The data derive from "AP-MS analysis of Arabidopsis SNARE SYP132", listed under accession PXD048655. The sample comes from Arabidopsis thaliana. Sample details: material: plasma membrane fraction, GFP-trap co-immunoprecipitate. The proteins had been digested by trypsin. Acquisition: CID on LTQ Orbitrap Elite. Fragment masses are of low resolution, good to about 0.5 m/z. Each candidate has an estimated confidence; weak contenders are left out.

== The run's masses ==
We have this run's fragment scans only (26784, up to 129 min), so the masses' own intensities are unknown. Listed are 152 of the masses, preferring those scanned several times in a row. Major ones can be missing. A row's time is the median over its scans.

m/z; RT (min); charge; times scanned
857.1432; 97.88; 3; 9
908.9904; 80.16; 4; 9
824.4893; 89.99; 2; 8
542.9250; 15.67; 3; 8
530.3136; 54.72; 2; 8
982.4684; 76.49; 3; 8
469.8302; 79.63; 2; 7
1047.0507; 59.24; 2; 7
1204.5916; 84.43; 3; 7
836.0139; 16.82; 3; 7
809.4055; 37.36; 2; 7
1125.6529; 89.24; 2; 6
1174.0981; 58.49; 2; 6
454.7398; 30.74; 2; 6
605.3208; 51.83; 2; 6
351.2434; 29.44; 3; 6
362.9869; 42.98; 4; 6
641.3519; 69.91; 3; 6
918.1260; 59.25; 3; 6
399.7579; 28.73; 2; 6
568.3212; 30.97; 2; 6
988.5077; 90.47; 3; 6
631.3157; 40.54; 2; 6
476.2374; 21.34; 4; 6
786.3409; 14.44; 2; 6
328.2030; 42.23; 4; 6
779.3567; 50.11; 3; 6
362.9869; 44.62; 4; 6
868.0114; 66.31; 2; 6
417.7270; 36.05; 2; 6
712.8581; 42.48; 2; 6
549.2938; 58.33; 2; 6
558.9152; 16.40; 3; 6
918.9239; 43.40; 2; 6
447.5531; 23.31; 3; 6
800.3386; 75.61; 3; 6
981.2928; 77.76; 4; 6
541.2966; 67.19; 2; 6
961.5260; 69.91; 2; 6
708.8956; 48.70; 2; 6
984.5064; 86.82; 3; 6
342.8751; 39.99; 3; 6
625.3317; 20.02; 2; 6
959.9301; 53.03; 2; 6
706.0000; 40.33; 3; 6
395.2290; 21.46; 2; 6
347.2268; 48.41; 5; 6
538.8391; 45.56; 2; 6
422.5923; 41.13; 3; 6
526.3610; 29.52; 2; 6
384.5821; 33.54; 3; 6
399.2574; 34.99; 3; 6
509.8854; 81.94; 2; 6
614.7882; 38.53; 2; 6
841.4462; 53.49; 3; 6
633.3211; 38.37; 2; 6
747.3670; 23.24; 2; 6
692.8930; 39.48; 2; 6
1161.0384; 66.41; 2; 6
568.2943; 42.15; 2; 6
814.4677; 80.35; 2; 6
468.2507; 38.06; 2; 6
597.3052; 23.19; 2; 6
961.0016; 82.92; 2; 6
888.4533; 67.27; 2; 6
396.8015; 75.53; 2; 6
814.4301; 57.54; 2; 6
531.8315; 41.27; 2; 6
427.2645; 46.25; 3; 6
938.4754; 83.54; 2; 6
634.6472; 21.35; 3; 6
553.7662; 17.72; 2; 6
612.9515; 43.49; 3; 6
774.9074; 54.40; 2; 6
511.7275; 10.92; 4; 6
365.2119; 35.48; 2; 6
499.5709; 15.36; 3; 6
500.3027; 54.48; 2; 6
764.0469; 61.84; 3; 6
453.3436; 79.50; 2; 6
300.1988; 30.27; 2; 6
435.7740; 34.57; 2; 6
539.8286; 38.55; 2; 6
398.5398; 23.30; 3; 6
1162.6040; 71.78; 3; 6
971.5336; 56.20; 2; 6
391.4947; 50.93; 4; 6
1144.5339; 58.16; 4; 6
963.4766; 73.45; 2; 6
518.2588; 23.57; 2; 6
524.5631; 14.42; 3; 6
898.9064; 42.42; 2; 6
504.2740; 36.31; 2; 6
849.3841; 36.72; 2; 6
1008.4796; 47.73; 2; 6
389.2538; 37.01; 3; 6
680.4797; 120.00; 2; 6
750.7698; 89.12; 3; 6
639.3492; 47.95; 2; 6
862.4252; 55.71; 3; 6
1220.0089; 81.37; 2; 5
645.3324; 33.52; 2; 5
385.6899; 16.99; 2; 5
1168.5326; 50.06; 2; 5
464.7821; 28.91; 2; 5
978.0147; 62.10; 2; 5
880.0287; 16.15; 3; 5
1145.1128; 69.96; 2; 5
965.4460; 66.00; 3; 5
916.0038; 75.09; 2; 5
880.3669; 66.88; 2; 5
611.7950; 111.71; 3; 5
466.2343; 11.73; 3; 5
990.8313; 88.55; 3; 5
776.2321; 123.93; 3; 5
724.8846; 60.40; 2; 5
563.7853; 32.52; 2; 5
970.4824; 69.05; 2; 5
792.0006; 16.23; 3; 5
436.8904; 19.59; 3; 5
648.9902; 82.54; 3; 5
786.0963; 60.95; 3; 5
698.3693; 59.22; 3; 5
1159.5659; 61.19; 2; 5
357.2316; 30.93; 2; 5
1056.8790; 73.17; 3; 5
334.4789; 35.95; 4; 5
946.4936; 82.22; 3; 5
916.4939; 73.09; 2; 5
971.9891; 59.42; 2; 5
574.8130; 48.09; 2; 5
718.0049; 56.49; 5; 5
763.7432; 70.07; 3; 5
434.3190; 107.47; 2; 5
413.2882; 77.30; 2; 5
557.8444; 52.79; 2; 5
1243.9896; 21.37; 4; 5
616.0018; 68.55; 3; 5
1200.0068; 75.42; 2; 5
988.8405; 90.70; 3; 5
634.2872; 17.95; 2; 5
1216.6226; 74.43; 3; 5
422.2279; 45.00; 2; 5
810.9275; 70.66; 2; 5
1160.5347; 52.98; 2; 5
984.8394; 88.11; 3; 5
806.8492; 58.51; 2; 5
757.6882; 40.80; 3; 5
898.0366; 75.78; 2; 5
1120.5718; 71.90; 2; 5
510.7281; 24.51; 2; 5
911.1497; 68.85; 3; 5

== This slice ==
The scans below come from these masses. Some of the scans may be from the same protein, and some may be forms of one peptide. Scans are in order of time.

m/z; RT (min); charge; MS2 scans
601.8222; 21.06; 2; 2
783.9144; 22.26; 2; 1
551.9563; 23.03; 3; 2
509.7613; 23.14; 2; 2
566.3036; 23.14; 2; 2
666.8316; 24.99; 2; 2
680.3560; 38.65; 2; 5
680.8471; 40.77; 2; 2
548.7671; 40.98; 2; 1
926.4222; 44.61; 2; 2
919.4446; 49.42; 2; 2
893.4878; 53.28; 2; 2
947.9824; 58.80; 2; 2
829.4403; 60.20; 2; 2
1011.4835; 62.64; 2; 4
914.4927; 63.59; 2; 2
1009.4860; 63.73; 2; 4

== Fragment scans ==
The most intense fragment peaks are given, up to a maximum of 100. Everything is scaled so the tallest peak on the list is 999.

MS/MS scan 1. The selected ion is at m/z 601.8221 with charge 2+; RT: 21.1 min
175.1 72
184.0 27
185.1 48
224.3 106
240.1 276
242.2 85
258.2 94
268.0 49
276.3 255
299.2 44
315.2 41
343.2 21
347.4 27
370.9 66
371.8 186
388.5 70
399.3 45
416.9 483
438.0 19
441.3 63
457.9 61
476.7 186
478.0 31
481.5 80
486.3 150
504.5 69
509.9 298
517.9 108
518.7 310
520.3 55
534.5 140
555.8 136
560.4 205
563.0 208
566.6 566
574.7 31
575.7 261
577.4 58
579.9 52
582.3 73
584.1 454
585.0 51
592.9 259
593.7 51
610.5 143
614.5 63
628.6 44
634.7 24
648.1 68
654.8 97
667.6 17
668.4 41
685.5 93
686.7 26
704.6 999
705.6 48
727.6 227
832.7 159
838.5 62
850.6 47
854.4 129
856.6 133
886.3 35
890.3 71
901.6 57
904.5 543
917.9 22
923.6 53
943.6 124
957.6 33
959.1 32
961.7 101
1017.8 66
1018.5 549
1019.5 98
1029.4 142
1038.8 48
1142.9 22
Matched peaks: 175.1 = y1, 185.1 = b2, 224.3 = b3-H2O, 242.2 = b3, 276.3 = y2, 347.4 = y3, 416.9 = y7++, 476.7 = y4, 481.5 = b5-H2O or y8++, 509.9 = y9++, 566.6 = y10++, 575.7 = y5, 592.9 = prec-H2O++, 610.5 = b6-H2O, 628.6 = b6, 704.6 = y6, 705.6 = y6 M+1, 727.6 = b7, 832.7 = y7, 838.5 = b8-H2O, 856.6 = b8, 943.6 = y8-H2O, 961.7 = y8, 1018.5 = y9, 1019.5 = y9 M+1
Sequence: ALGEKEVEATR - 99%
Source protein: Transketolase-1, chloroplastic (TKL-1, Q8RWV0) (or a close relative)

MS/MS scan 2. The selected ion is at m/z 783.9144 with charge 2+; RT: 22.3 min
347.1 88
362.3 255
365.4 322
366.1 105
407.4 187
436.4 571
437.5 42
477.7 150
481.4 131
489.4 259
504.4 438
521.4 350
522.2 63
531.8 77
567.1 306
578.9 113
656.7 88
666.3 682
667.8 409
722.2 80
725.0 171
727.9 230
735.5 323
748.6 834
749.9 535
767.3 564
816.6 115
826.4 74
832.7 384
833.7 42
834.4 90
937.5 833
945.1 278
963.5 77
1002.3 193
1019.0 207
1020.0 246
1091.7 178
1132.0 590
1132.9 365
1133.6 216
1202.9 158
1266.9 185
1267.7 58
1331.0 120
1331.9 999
Matched peaks: 365.4 = b4, 436.4 = b5, 437.5 = b5 M+1, 481.4 = y8++, 666.3 = y13++, 735.5 = b8, 832.7 = y7, 833.7 = y7 M+1, 1091.7 = b11, 1132.0 = y10, 1132.9 = y10 M+1, 1202.9 = y11, 1331.0 = y13
Sequence: VHGAALGEKEVEATR - 99%
Source protein: Transketolase-1, chloroplastic (TKL-1, Q8RWV0) (or a close relative)

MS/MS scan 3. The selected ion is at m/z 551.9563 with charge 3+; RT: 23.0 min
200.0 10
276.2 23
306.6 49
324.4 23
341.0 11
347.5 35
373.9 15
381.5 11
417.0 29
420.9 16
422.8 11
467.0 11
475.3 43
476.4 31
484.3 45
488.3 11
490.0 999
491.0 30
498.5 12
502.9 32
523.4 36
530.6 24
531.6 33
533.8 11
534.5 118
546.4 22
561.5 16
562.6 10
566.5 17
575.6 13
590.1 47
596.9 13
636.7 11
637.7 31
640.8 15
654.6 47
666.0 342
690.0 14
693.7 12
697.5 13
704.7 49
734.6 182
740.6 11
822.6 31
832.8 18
Relative to scan 2, the neutral mass is about 87.03 Da heavier. The peaks in common include that scan's y13++. Moved by the same mass: scan 2's b5 to 523.4 (b6 here), b8 to 822.6 (b9 here).
Matched peaks: 276.2 = y2, 324.4 = b3, 417.0 = y7++, 490.0 = y14+++, 523.4 = b6, 531.6 = b11-H2O++, 546.4 = prec-H2O+++, 590.1 = b12++, 637.7 = y12++, 654.6 = b13++, 666.0 = y13++, 704.7 = y6, 734.6 = y14++, 822.6 = b9
Sequence: SVHGAALGEKEVEATR - 99%
Source protein: Transketolase-1, chloroplastic (TKL-1, Q8RWV0) (or a close relative)

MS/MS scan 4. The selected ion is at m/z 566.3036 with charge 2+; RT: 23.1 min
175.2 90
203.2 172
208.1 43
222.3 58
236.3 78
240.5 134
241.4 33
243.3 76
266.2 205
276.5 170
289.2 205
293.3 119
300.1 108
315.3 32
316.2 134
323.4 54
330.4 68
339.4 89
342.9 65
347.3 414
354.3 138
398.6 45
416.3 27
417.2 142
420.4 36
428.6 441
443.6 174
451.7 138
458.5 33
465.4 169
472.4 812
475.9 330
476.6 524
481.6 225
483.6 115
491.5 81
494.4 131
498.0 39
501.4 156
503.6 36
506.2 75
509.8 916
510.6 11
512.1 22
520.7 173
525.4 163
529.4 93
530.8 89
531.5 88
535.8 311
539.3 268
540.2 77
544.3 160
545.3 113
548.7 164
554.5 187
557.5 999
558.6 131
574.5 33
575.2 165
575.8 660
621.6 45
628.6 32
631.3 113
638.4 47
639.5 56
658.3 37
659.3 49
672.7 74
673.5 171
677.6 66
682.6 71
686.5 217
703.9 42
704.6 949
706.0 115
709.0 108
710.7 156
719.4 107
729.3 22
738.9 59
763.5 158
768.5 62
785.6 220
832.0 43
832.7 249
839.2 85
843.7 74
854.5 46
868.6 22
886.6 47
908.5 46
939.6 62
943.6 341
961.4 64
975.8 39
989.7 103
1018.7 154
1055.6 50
Against scan 1, the neutral mass is about 71.04 Da lighter. Shared peaks include that scan's y2, y3, y4, y6, y7, y7++, y9 and y9++. Shifted by that mass: scan 1's b8 to 785.6 (b7 here).
Matched peaks: 175.2 = y1, 276.5 = y2, 300.1 = b3, 330.4 = y3-NH3, 347.3 = y3, 417.2 = y7++, 428.6 = b4, 458.5 = y4-H2O, 476.6 = y4, 481.6 = y8++, 509.8 = y9++, 628.6 = a6, 638.4 = b6-H2O, 639.5 = b6-NH3, 686.5 = y6-H2O, 704.6 = y6, 768.5 = b7-NH3, 785.6 = b7, 832.7 = y7, 939.6 = b9-H2O, 1018.7 = y9
Sequence: LGEKEVEATR - 99%
Source protein: Transketolase-1, chloroplastic (TKL-1, Q8RWV0) (or a close relative)

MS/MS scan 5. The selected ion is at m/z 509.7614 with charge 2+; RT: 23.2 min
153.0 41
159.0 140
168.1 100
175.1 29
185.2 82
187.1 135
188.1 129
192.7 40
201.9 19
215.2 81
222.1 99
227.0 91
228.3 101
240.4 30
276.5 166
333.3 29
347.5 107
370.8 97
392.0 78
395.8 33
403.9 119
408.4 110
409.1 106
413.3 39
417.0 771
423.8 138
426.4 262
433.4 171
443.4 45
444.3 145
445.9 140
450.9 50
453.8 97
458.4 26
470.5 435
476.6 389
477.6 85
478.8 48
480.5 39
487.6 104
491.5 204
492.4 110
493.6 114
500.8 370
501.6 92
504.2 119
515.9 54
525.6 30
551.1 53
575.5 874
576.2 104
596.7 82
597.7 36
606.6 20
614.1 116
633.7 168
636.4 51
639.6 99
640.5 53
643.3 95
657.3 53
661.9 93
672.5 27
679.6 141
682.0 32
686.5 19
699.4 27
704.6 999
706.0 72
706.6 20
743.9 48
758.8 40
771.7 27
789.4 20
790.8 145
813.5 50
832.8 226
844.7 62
Against scan 4, the neutral mass is about 113.08 Da lighter. The peaks in common include that scan's y2, y3, y4, y6, y7 and y7++. Moved by the same mass: that scan's b3 to 187.1 (b2 here), b7 to 672.5 (b6 here).
Matched peaks: 187.1 = b2, 276.5 = y2, 347.5 = y3, 417.0 = y7++, 426.4 = b4-H2O, 444.3 = b4, 458.4 = y4-H2O, 476.6 = y4, 477.6 = y4 M+1, 500.8 = prec-H2O++, 525.6 = b5-H2O, 575.5 = y5, 672.5 = b6, 704.6 = y6, 832.8 = y7, 844.7 = b8
Sequence: GEKEVEATR - 99%
Source protein: Transketolase-1, chloroplastic (TKL-1, Q8RWV0) (or a close relative)

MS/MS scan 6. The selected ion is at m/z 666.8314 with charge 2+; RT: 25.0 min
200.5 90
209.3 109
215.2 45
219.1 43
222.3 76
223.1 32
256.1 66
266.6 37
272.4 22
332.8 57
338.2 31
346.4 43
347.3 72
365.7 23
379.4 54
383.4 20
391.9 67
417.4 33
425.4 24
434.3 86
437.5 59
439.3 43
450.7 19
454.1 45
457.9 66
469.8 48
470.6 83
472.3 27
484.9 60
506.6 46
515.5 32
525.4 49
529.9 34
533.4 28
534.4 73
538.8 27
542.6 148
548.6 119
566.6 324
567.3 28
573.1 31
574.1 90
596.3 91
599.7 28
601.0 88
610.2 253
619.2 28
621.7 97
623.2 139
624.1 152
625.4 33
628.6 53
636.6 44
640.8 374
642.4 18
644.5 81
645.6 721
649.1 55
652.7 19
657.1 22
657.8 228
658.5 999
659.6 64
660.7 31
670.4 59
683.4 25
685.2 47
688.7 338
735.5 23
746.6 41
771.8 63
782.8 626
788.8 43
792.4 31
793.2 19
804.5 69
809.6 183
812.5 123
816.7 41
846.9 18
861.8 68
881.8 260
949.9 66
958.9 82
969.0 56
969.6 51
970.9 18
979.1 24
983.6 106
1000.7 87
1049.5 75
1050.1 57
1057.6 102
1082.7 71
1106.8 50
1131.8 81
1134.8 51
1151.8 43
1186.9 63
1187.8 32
Matched peaks: 434.3 = b4-H2O, 533.4 = b5-H2O, 534.4 = b5-NH3, 566.6 = y11++, 601.0 = y12-H2O++, 610.2 = y12++, 628.6 = y7-NH3, 645.6 = y7, 688.7 = b6, 782.8 = y8, 816.7 = b8, 881.8 = y9, 983.6 = b10-NH3, 1000.7 = b10, 1057.6 = b11, 1131.8 = y11, 1186.9 = b12, 1187.8 = b12 M+1
Sequence: NSYSVHGAALGEK - 99%
Source protein: Transketolase-1, chloroplastic (TKL-1, Q8RWV0) (or a close relative)

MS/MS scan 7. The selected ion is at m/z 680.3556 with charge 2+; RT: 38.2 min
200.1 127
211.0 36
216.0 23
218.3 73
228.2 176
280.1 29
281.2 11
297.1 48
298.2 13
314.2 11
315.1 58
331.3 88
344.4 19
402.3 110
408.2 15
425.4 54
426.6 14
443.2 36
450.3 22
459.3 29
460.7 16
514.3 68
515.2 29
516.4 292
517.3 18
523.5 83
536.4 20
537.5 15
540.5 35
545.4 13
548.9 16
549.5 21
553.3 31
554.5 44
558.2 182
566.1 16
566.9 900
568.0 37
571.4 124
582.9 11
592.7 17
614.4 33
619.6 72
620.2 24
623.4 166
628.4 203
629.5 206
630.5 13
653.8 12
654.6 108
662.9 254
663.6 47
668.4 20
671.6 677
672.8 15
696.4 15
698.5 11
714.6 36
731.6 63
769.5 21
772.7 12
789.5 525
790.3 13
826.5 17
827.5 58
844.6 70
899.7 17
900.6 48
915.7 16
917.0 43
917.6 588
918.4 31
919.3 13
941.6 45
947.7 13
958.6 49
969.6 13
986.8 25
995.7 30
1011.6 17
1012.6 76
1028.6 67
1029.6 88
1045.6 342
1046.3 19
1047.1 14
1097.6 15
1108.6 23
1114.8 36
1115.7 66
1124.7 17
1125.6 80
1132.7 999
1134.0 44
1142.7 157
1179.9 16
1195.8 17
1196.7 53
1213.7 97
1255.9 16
Matched peaks: 218.3 = y2, 228.2 = b2, 331.3 = y3, 402.3 = y4, 425.4 = b4-H2O, 426.6 = b4-H2O M+1, 443.2 = b4, 459.3 = y8++, 516.4 = y5, 517.3 = y5 M+1, 523.5 = y9++, 553.3 = b5-H2O, 554.5 = b5-NH3, 566.9 = y10++, 571.4 = b5, 623.4 = y11++, 629.5 = y6, 630.5 = y6 M+1, 671.6 = prec-H2O++, 789.5 = y7, 827.5 = b7-NH3, 844.6 = b7, 900.6 = y8-NH3, 917.6 = y8, 941.6 = b8-NH3, 958.6 = b8, 1012.6 = b9-NH3, 1028.6 = y9-NH3, 1029.6 = b9, 1045.6 = y9, 1115.7 = y10-NH3, 1125.6 = b10-NH3, 1132.7 = y10, 1142.7 = b10, 1196.7 = b11-NH3, 1213.7 = b11
Sequence: NLSQQC(cam)LNALAK - 99%
Source protein: Transketolase-1, chloroplastic (TKL-1, Q8RWV0) (or a close relative)

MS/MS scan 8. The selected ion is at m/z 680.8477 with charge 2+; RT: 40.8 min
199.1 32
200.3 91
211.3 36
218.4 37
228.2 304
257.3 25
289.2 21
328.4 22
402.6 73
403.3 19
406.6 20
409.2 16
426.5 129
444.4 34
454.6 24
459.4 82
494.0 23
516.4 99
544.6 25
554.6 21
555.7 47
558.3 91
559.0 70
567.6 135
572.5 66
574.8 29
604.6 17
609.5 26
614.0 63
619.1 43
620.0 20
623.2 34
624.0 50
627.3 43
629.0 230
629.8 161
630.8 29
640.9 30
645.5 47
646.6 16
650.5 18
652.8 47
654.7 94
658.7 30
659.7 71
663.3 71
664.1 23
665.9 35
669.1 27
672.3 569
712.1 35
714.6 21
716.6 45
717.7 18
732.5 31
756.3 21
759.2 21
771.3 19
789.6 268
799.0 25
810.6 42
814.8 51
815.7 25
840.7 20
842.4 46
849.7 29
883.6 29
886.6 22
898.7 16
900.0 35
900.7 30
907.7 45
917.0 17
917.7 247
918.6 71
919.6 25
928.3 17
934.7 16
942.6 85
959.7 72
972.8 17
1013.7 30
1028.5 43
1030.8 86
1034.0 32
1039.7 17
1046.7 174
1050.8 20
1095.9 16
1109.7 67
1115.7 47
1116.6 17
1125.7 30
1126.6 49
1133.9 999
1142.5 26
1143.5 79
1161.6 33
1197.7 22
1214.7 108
Relative to scan 7, the neutral mass is about 0.98 Da heavier. Shared peaks include scan 7's b2, y2, y5, y7, y8 and y8++.
Matched peaks: 200.3 = a2 or y2-H2O, 211.3 = b2-NH3, 218.4 = y2, 228.2 = b2, 426.5 = b4-H2O, 444.4 = b4, 459.4 = y8++, 516.4 = y5, 567.6 = y10++, 572.5 = b5, 672.3 = prec-H2O++, 732.5 = b6, 789.6 = y7, 917.7 = y8, 918.6 = y8 M+1, 942.6 = b8-NH3, 959.7 = b8, 1030.8 = b9, 1046.7 = y9, 1125.7 = b10-H2O, 1126.6 = b10-NH3, 1133.9 = y10, 1197.7 = b11-NH3, 1214.7 = b11
Sequence: NLSQ(deam)QC(cam)LNALAK - 90% / NLSQQ(deam)C(cam)LNALAK - 5%
The doubt is over which residue is modified.
Source protein: Transketolase-1, chloroplastic (TKL-1, Q8RWV0) (or a close relative)

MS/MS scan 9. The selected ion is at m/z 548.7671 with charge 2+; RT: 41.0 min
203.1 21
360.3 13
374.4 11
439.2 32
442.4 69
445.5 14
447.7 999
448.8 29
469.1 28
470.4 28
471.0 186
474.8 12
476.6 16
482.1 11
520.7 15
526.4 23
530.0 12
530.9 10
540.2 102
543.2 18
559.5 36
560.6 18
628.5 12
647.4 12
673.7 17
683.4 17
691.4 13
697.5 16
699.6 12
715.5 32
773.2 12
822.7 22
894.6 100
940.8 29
Matched peaks: no assignments
Sequence: no confident match

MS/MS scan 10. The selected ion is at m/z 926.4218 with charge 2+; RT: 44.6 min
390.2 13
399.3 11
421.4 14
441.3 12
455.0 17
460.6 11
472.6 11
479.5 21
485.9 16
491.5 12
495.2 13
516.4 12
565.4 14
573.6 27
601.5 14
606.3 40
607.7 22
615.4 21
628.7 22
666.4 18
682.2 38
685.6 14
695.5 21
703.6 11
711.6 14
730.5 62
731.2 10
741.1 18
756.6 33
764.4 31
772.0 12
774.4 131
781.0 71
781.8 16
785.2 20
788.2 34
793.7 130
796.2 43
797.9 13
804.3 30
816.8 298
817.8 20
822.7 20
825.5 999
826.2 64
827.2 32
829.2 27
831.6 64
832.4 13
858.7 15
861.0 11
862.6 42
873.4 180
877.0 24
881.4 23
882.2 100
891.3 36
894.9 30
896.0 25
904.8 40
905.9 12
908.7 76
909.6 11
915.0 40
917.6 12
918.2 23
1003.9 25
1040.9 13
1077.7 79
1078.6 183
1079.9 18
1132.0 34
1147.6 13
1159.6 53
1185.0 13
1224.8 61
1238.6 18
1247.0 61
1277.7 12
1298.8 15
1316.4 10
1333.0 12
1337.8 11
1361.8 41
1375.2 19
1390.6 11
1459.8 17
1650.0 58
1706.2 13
Matched peaks: 606.3 = y6, 756.6 = y8-H2O, 774.4 = y8, 816.8 = y15-H2O++, 825.5 = y15++, 882.2 = b16++ or y16-H2O++, 891.3 = y16++, 1077.7 = y10, 1078.6 = b9, 1224.8 = y11, 1361.8 = b12, 1650.0 = y15
Sequence: AMPNTLM(ox)FRPADGNETA - 99%
Source protein: Transketolase-1, chloroplastic (TKL-1, Q8RWV0)

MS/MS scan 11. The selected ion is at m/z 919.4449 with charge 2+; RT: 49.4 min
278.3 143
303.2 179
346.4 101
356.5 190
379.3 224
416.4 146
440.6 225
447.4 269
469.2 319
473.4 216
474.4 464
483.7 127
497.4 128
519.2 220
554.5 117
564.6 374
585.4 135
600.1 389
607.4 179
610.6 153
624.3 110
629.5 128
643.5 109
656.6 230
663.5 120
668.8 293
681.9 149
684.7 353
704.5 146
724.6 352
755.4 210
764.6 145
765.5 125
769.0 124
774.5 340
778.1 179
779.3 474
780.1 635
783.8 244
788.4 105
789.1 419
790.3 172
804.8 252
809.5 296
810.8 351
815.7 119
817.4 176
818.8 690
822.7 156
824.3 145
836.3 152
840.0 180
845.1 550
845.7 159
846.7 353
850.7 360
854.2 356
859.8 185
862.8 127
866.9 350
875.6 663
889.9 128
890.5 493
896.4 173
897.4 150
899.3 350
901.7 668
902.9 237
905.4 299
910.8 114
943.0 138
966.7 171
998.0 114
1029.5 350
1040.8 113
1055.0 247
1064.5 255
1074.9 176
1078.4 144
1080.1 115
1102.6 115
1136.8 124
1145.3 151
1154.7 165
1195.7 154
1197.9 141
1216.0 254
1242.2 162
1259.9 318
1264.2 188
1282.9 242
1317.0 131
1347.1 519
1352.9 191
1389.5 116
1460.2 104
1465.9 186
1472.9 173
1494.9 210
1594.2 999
Matched peaks: 278.3 = b3, 379.3 = b4, 474.4 = b5-H2O, 684.7 = y6, 809.5 = b8, 862.8 = y16++, 896.4 = b9, 910.8 = prec-H2O++, 1029.5 = y10, 1040.8 = b11, 1154.7 = b12, 1259.9 = y12, 1282.9 = b13, 1347.1 = y13, 1494.9 = b15, 1594.2 = b16
Sequence: GGYTISDDSSGNKPDVIL - 99%
Source protein: Transketolase-1, chloroplastic (TKL-1, Q8RWV0)

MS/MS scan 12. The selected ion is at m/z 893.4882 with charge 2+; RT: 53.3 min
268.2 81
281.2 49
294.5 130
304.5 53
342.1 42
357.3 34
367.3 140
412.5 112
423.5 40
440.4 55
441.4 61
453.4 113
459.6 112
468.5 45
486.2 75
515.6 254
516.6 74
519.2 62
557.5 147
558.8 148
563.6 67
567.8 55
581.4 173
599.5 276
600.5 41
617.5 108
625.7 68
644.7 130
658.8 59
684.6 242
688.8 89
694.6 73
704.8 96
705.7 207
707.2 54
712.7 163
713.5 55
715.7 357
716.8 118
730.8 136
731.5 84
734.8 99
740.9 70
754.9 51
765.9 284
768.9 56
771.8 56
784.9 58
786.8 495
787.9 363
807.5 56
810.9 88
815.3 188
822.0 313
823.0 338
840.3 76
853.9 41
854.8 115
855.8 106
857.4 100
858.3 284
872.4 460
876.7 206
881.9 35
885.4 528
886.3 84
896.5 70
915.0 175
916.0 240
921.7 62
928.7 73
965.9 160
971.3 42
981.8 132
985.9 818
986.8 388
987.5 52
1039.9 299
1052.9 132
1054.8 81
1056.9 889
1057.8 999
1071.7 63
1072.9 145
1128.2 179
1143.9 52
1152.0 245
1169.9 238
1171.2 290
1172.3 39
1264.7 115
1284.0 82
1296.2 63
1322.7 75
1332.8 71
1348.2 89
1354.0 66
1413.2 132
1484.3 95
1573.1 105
Matched peaks: 357.3 = b4-H2O, 515.6 = y4, 516.6 = y4 M+1, 599.5 = b6-H2O, 617.5 = b6, 644.7 = y5, 712.7 = b7-H2O, 713.5 = b7-H2O M+1, 715.7 = y6, 716.8 = y6 M+1, 786.8 = y7, 985.9 = y9, 986.8 = y9 M+1, 1054.8 = b11-NH3, 1056.9 = y10, 1071.7 = b11, 1169.9 = y11, 1354.0 = b14-NH3
Sequence: TGSELEIAAQAAEVLRK - 98%
Source protein: Transketolase-1, chloroplastic (TKL-1, Q8RWV0)

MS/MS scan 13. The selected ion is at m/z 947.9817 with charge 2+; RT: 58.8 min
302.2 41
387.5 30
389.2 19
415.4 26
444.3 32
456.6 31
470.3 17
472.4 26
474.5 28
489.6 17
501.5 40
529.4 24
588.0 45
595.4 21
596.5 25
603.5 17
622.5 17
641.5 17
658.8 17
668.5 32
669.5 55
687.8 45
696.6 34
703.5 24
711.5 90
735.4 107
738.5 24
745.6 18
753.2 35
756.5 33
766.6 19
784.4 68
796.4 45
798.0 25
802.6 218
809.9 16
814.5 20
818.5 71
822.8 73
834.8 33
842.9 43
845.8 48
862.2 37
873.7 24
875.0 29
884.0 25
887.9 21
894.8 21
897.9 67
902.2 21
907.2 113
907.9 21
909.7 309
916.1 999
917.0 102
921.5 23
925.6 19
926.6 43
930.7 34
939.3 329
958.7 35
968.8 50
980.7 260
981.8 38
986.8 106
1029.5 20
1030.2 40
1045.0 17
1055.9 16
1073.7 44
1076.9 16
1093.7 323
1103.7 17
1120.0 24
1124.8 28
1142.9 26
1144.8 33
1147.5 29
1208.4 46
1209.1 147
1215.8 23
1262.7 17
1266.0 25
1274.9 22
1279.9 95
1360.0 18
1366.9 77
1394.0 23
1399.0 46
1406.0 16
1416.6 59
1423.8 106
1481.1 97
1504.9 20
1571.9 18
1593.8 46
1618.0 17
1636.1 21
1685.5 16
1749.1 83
Matched peaks: 302.2 = b3, 387.5 = a4, 415.4 = b4, 456.6 = y4-H2O, 472.4 = b5, 474.5 = y4, 501.5 = a6, 529.4 = b6, 669.5 = b8-H2O, 735.4 = y6, 784.4 = b9-H2O, 802.6 = b9, 822.8 = y7, 909.7 = y8, 939.3 = prec-H2O++, 958.7 = a11, 968.8 = b11-H2O, 980.7 = y9, 981.8 = y9 M+1, 986.8 = b11, 1073.7 = b12, 1093.7 = y10, 1142.9 = b13-H2O, 1209.1 = y11, 1274.9 = b14, 1279.9 = y12, 1366.9 = y13, 1423.8 = y14, 1481.1 = y15, 1504.9 = b16-H2O, 1636.1 = b17, 1749.1 = b18
Sequence: PGFLGGSADLASSNM(ox)TLLK - 99%
Source protein: Transketolase-1, chloroplastic (TKL-1, Q8RWV0)

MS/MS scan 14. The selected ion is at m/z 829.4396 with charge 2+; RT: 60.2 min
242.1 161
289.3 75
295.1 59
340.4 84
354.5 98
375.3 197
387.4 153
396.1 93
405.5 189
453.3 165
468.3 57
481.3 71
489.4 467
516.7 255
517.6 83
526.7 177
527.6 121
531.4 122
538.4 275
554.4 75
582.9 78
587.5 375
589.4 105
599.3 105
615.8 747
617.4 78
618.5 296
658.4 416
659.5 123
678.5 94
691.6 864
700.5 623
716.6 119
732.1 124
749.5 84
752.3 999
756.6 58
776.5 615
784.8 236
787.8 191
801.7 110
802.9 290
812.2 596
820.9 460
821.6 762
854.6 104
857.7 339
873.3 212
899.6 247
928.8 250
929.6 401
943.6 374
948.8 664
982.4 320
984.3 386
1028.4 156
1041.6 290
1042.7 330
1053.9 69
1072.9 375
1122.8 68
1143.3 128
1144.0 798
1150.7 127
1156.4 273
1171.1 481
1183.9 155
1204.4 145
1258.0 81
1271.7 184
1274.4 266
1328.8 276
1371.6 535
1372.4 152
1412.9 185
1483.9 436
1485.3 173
Relative to scan 12, this peptide measures about 128.10 Da lighter. The peaks in common include that scan's b6. Moved by the same mass: scan 12's y4 to 387.4 (y3 here), y5 to 516.7 (y4 here), y6 to 587.5 (y5 here), y7 to 658.4 (y6 here), y9 to 857.7 (y8 here).
Matched peaks: 375.3 = b4, 387.4 = y3, 516.7 = y4, 517.6 = y4 M+1, 587.5 = y5, 589.4 = a6, 599.3 = b6-H2O, 617.4 = b6, 658.4 = y6, 659.5 = y6 M+1, 801.7 = b8, 820.9 = prec-H2O++, 854.6 = b9-H2O, 857.7 = y8, 928.8 = y9, 1041.6 = y10, 1171.1 = y11, 1271.7 = b13, 1412.9 = y13, 1483.9 = b15
Sequence: TGSELEIAAQAAEVLR - 99%
Source protein: Transketolase-1, chloroplastic (TKL-1, Q8RWV0)

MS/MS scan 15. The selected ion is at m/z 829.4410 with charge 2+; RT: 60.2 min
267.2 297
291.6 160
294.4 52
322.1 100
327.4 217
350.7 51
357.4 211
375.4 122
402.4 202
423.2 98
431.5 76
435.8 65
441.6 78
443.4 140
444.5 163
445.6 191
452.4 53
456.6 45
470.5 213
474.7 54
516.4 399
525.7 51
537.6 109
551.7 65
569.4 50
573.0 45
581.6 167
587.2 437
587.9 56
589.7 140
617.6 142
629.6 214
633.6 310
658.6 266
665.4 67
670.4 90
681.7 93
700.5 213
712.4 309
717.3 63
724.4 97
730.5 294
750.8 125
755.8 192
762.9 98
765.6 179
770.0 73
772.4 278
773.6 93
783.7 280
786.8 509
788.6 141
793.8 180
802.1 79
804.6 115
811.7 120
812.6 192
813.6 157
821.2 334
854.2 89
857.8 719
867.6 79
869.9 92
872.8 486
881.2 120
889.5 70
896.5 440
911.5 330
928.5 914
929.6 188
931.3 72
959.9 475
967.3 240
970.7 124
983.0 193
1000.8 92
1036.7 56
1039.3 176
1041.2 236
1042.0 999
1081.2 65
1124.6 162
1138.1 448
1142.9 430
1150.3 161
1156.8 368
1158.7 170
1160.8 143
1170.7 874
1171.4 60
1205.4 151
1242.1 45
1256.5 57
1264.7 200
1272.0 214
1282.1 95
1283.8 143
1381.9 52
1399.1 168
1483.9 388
Same precursor as scan 14 and at about the same time. Shared peaks include that scan's b6, b15, y4, y6, y8, y9, y10 and y11.
Matched peaks: 357.4 = b4-H2O, 375.4 = b4, 470.5 = b5-H2O, 516.4 = y4, 569.4 = y5-H2O, 617.6 = b6, 658.6 = y6, 712.4 = b7-H2O, 730.5 = b7, 750.8 = y14++, 770.0 = y15-H2O++, 783.7 = b8-H2O, 786.8 = y7, 857.8 = y8, 872.8 = b9, 928.5 = y9, 929.6 = y9 M+1, 1000.8 = b10, 1042.0 = y10, 1124.6 = b12-H2O, 1142.9 = b12, 1170.7 = y11, 1283.8 = y12, 1483.9 = b15
Sequence: TGSELEIAAQAAEVLR - 99%
Source protein: Transketolase-1, chloroplastic (TKL-1, Q8RWV0)

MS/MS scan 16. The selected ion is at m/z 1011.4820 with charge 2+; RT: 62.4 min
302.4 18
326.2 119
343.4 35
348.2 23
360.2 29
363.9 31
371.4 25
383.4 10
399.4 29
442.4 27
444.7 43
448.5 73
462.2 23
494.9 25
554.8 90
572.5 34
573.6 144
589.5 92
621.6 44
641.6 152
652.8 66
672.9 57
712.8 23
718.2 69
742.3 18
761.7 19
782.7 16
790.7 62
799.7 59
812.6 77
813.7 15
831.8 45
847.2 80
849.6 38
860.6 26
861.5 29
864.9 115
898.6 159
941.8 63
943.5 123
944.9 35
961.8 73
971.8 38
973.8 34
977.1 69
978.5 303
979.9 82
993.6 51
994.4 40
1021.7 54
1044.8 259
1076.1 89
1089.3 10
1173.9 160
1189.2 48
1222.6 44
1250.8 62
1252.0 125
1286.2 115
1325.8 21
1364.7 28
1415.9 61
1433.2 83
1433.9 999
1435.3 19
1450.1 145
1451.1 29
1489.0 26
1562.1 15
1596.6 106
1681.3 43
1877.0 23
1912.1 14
Matched peaks: 343.4 = y3-H2O, 371.4 = a4, 399.4 = b4, 572.5 = b5-NH3, 573.6 = y5, 589.5 = b5, 782.7 = y7-H2O, 812.6 = y13++, 849.6 = b7, 961.8 = b8-NH3, 978.5 = b8, 1044.8 = y9, 1173.9 = y10, 1222.6 = b10, 1415.9 = y12-H2O, 1433.9 = y12, 1450.1 = b12, 1451.1 = b12 M+1
Sequence: NNLGW(kyn)PYEPFQVPDDVK - 40%
Source protein: Transketolase-1, chloroplastic (TKL-1, Q8RWV0), if the peptide is right

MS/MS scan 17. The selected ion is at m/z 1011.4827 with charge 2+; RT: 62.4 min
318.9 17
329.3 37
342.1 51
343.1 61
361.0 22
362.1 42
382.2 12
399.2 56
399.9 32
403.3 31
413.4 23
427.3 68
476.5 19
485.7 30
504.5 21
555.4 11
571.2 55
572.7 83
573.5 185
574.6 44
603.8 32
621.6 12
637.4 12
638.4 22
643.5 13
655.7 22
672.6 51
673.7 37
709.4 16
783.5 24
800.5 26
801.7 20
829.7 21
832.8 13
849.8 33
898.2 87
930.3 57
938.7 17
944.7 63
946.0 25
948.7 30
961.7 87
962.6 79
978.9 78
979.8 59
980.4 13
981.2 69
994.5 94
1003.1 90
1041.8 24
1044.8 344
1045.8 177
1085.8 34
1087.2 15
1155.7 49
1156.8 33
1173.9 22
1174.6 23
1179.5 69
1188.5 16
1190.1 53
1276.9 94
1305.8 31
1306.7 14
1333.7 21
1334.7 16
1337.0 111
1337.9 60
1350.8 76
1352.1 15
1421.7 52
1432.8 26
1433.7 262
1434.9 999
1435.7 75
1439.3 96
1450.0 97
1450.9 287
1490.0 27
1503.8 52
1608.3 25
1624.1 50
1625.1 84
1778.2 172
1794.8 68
Matched peaks: 572.7 = b5-NH3, 573.5 = y5, 574.6 = y5 M+1, 655.7 = y6-NH3, 672.6 = y6, 783.5 = y7-NH3, 800.5 = y7, 849.8 = b7, 961.7 = b8-NH3, 1044.8 = y9, 1045.8 = y9 M+1, 1155.7 = y10-H2O, 1173.9 = y10, 1333.7 = b11-NH3, 1334.7 = b11-NH3 M+1, 1337.0 = y11, 1337.9 = y11 M+1, 1350.8 = b11, 1432.8 = b12-NH3, 1433.7 = y12, 1450.0 = b12, 1624.1 = y13
Sequence: NNLGW(kyn)PYEPFQVPDDVK - 90%
Source protein: Transketolase-1, chloroplastic (TKL-1, Q8RWV0)

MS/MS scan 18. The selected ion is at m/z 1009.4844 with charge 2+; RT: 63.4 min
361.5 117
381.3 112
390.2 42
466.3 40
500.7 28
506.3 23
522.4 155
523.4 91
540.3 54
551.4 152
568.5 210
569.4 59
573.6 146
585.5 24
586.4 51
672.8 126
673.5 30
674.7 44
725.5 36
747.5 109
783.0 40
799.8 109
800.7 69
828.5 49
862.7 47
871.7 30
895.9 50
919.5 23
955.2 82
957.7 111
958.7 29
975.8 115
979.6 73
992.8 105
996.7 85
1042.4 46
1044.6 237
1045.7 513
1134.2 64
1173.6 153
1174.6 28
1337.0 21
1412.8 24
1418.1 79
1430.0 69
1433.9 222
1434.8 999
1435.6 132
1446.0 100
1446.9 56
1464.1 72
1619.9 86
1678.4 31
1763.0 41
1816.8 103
Relative to scan 17, the neutral mass is about 4.00 Da lighter. The peaks in common include scan 17's y5, y6, y9, y10, y11 and y12. Moved by the same mass: scan 17's b12 to 1446.0, y13 to 1619.9.
Matched peaks: 361.5 = y3, 381.3 = b4-H2O, 568.5 = b5-NH3, 569.4 = b5-NH3 M+1, 573.6 = y5, 585.5 = b5, 672.8 = y6, 828.5 = b7-NH3, 895.9 = y15++, 957.7 = b8-NH3, 958.7 = b8-NH3 M+1, 1044.6 = y9, 1173.6 = y10, 1174.6 = y10 M+1, 1337.0 = y11, 1433.9 = y12, 1446.0 = b12, 1446.9 = b12 M+1, 1619.9 = y13
Sequence: NNLGWPYEPFQVPDDVK - 99%
Source protein: Transketolase-1, chloroplastic (TKL-1, Q8RWV0)

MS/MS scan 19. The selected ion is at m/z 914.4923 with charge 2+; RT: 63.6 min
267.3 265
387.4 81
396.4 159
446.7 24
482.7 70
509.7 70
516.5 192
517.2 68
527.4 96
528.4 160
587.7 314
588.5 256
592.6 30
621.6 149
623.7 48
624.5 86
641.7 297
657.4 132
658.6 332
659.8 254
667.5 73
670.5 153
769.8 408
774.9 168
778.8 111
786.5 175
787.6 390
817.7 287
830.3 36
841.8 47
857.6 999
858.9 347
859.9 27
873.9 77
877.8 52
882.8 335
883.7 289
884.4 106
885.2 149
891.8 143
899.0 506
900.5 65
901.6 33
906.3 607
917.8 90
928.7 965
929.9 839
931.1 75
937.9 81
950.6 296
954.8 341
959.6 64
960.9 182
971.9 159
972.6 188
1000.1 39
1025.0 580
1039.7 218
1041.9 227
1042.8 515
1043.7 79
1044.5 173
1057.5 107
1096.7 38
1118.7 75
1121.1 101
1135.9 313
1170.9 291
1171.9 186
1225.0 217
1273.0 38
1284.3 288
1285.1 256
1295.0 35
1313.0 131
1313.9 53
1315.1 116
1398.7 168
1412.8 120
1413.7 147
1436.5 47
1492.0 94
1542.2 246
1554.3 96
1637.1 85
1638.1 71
Against scan 15, this peptide measures about 170.10 Da heavier. Recurring here: that scan's y4, y7, y8, y9 and y10. Shifted by that mass: that scan's b6 to 787.6 (b8 here), b7 to 900.5 (b9 here), b9 to 1042.8 (b11 here), b12 to 1313.0 (b14 here).
Matched peaks: 387.4 = y3, 516.5 = y4, 527.4 = b6-H2O, 587.7 = y5, 658.6 = y6 or b7, 769.8 = b8-H2O or y7-NH3, 786.5 = y7, 787.6 = b8, 857.6 = y8, 882.8 = b9-H2O, 900.5 = b9, 901.6 = b9 M+1, 928.7 = y9, 971.9 = b10, 1041.9 = y10, 1042.8 = b11, 1043.7 = b11 M+1, 1170.9 = y11 or b12, 1225.0 = b13-NH3, 1295.0 = b14-H2O, 1313.0 = b14, 1313.9 = b14 M+1, 1412.8 = y13, 1637.1 = b17-NH3, 1638.1 = b17-NH3 M+1
Sequence: IGTGSELEIAAQAAEVLR - 99%
Source protein: Transketolase-1, chloroplastic (TKL-1, Q8RWV0)

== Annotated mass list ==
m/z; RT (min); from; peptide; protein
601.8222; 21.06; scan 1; ALGEKEVEATR; TKL-1 (or a close relative)
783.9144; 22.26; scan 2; VHGAALGEKEVEATR; TKL-1 (or a close relative)
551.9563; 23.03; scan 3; SVHGAALGEKEVEATR; TKL-1 (or a close relative)
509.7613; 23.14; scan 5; GEKEVEATR; TKL-1 (or a close relative)
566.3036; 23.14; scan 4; LGEKEVEATR; TKL-1 (or a close relative)
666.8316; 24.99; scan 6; NSYSVHGAALGEK; TKL-1 (or a close relative)
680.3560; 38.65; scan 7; NLSQQC(cam)LNALAK; TKL-1 (or a close relative)
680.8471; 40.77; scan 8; NLSQ(deam)QC(cam)LNALAK (site uncertain); TKL-1 (or a close relative)
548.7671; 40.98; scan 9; no label; -
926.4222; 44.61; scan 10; AMPNTLM(ox)FRPADGNETA; TKL-1
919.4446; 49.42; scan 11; GGYTISDDSSGNKPDVIL; TKL-1
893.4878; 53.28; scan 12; TGSELEIAAQAAEVLRK; TKL-1
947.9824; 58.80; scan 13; PGFLGGSADLASSNM(ox)TLLK; TKL-1
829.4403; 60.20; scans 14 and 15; TGSELEIAAQAAEVLR; TKL-1
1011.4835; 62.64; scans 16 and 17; NNLGW(kyn)PYEPFQVPDDVK; TKL-1
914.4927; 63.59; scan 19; IGTGSELEIAAQAAEVLR; TKL-1
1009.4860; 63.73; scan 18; NNLGWPYEPFQVPDDVK; TKL-1

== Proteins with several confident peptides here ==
- Scans 1, 2, 3, 4, 5, 6, 7, 8, 10, 11, 12, 13, 14, 15, 17, 18 and 19: 14 peptides of Transketolase-1, chloroplastic (TKL-1, Q8RWV0). These scans cover residues 335-370, 435-446, 449-467, 562-578 and 615-651 of its 741 residues. 7 of the peptides could also come from a close relative. Scan 16 may belong here too.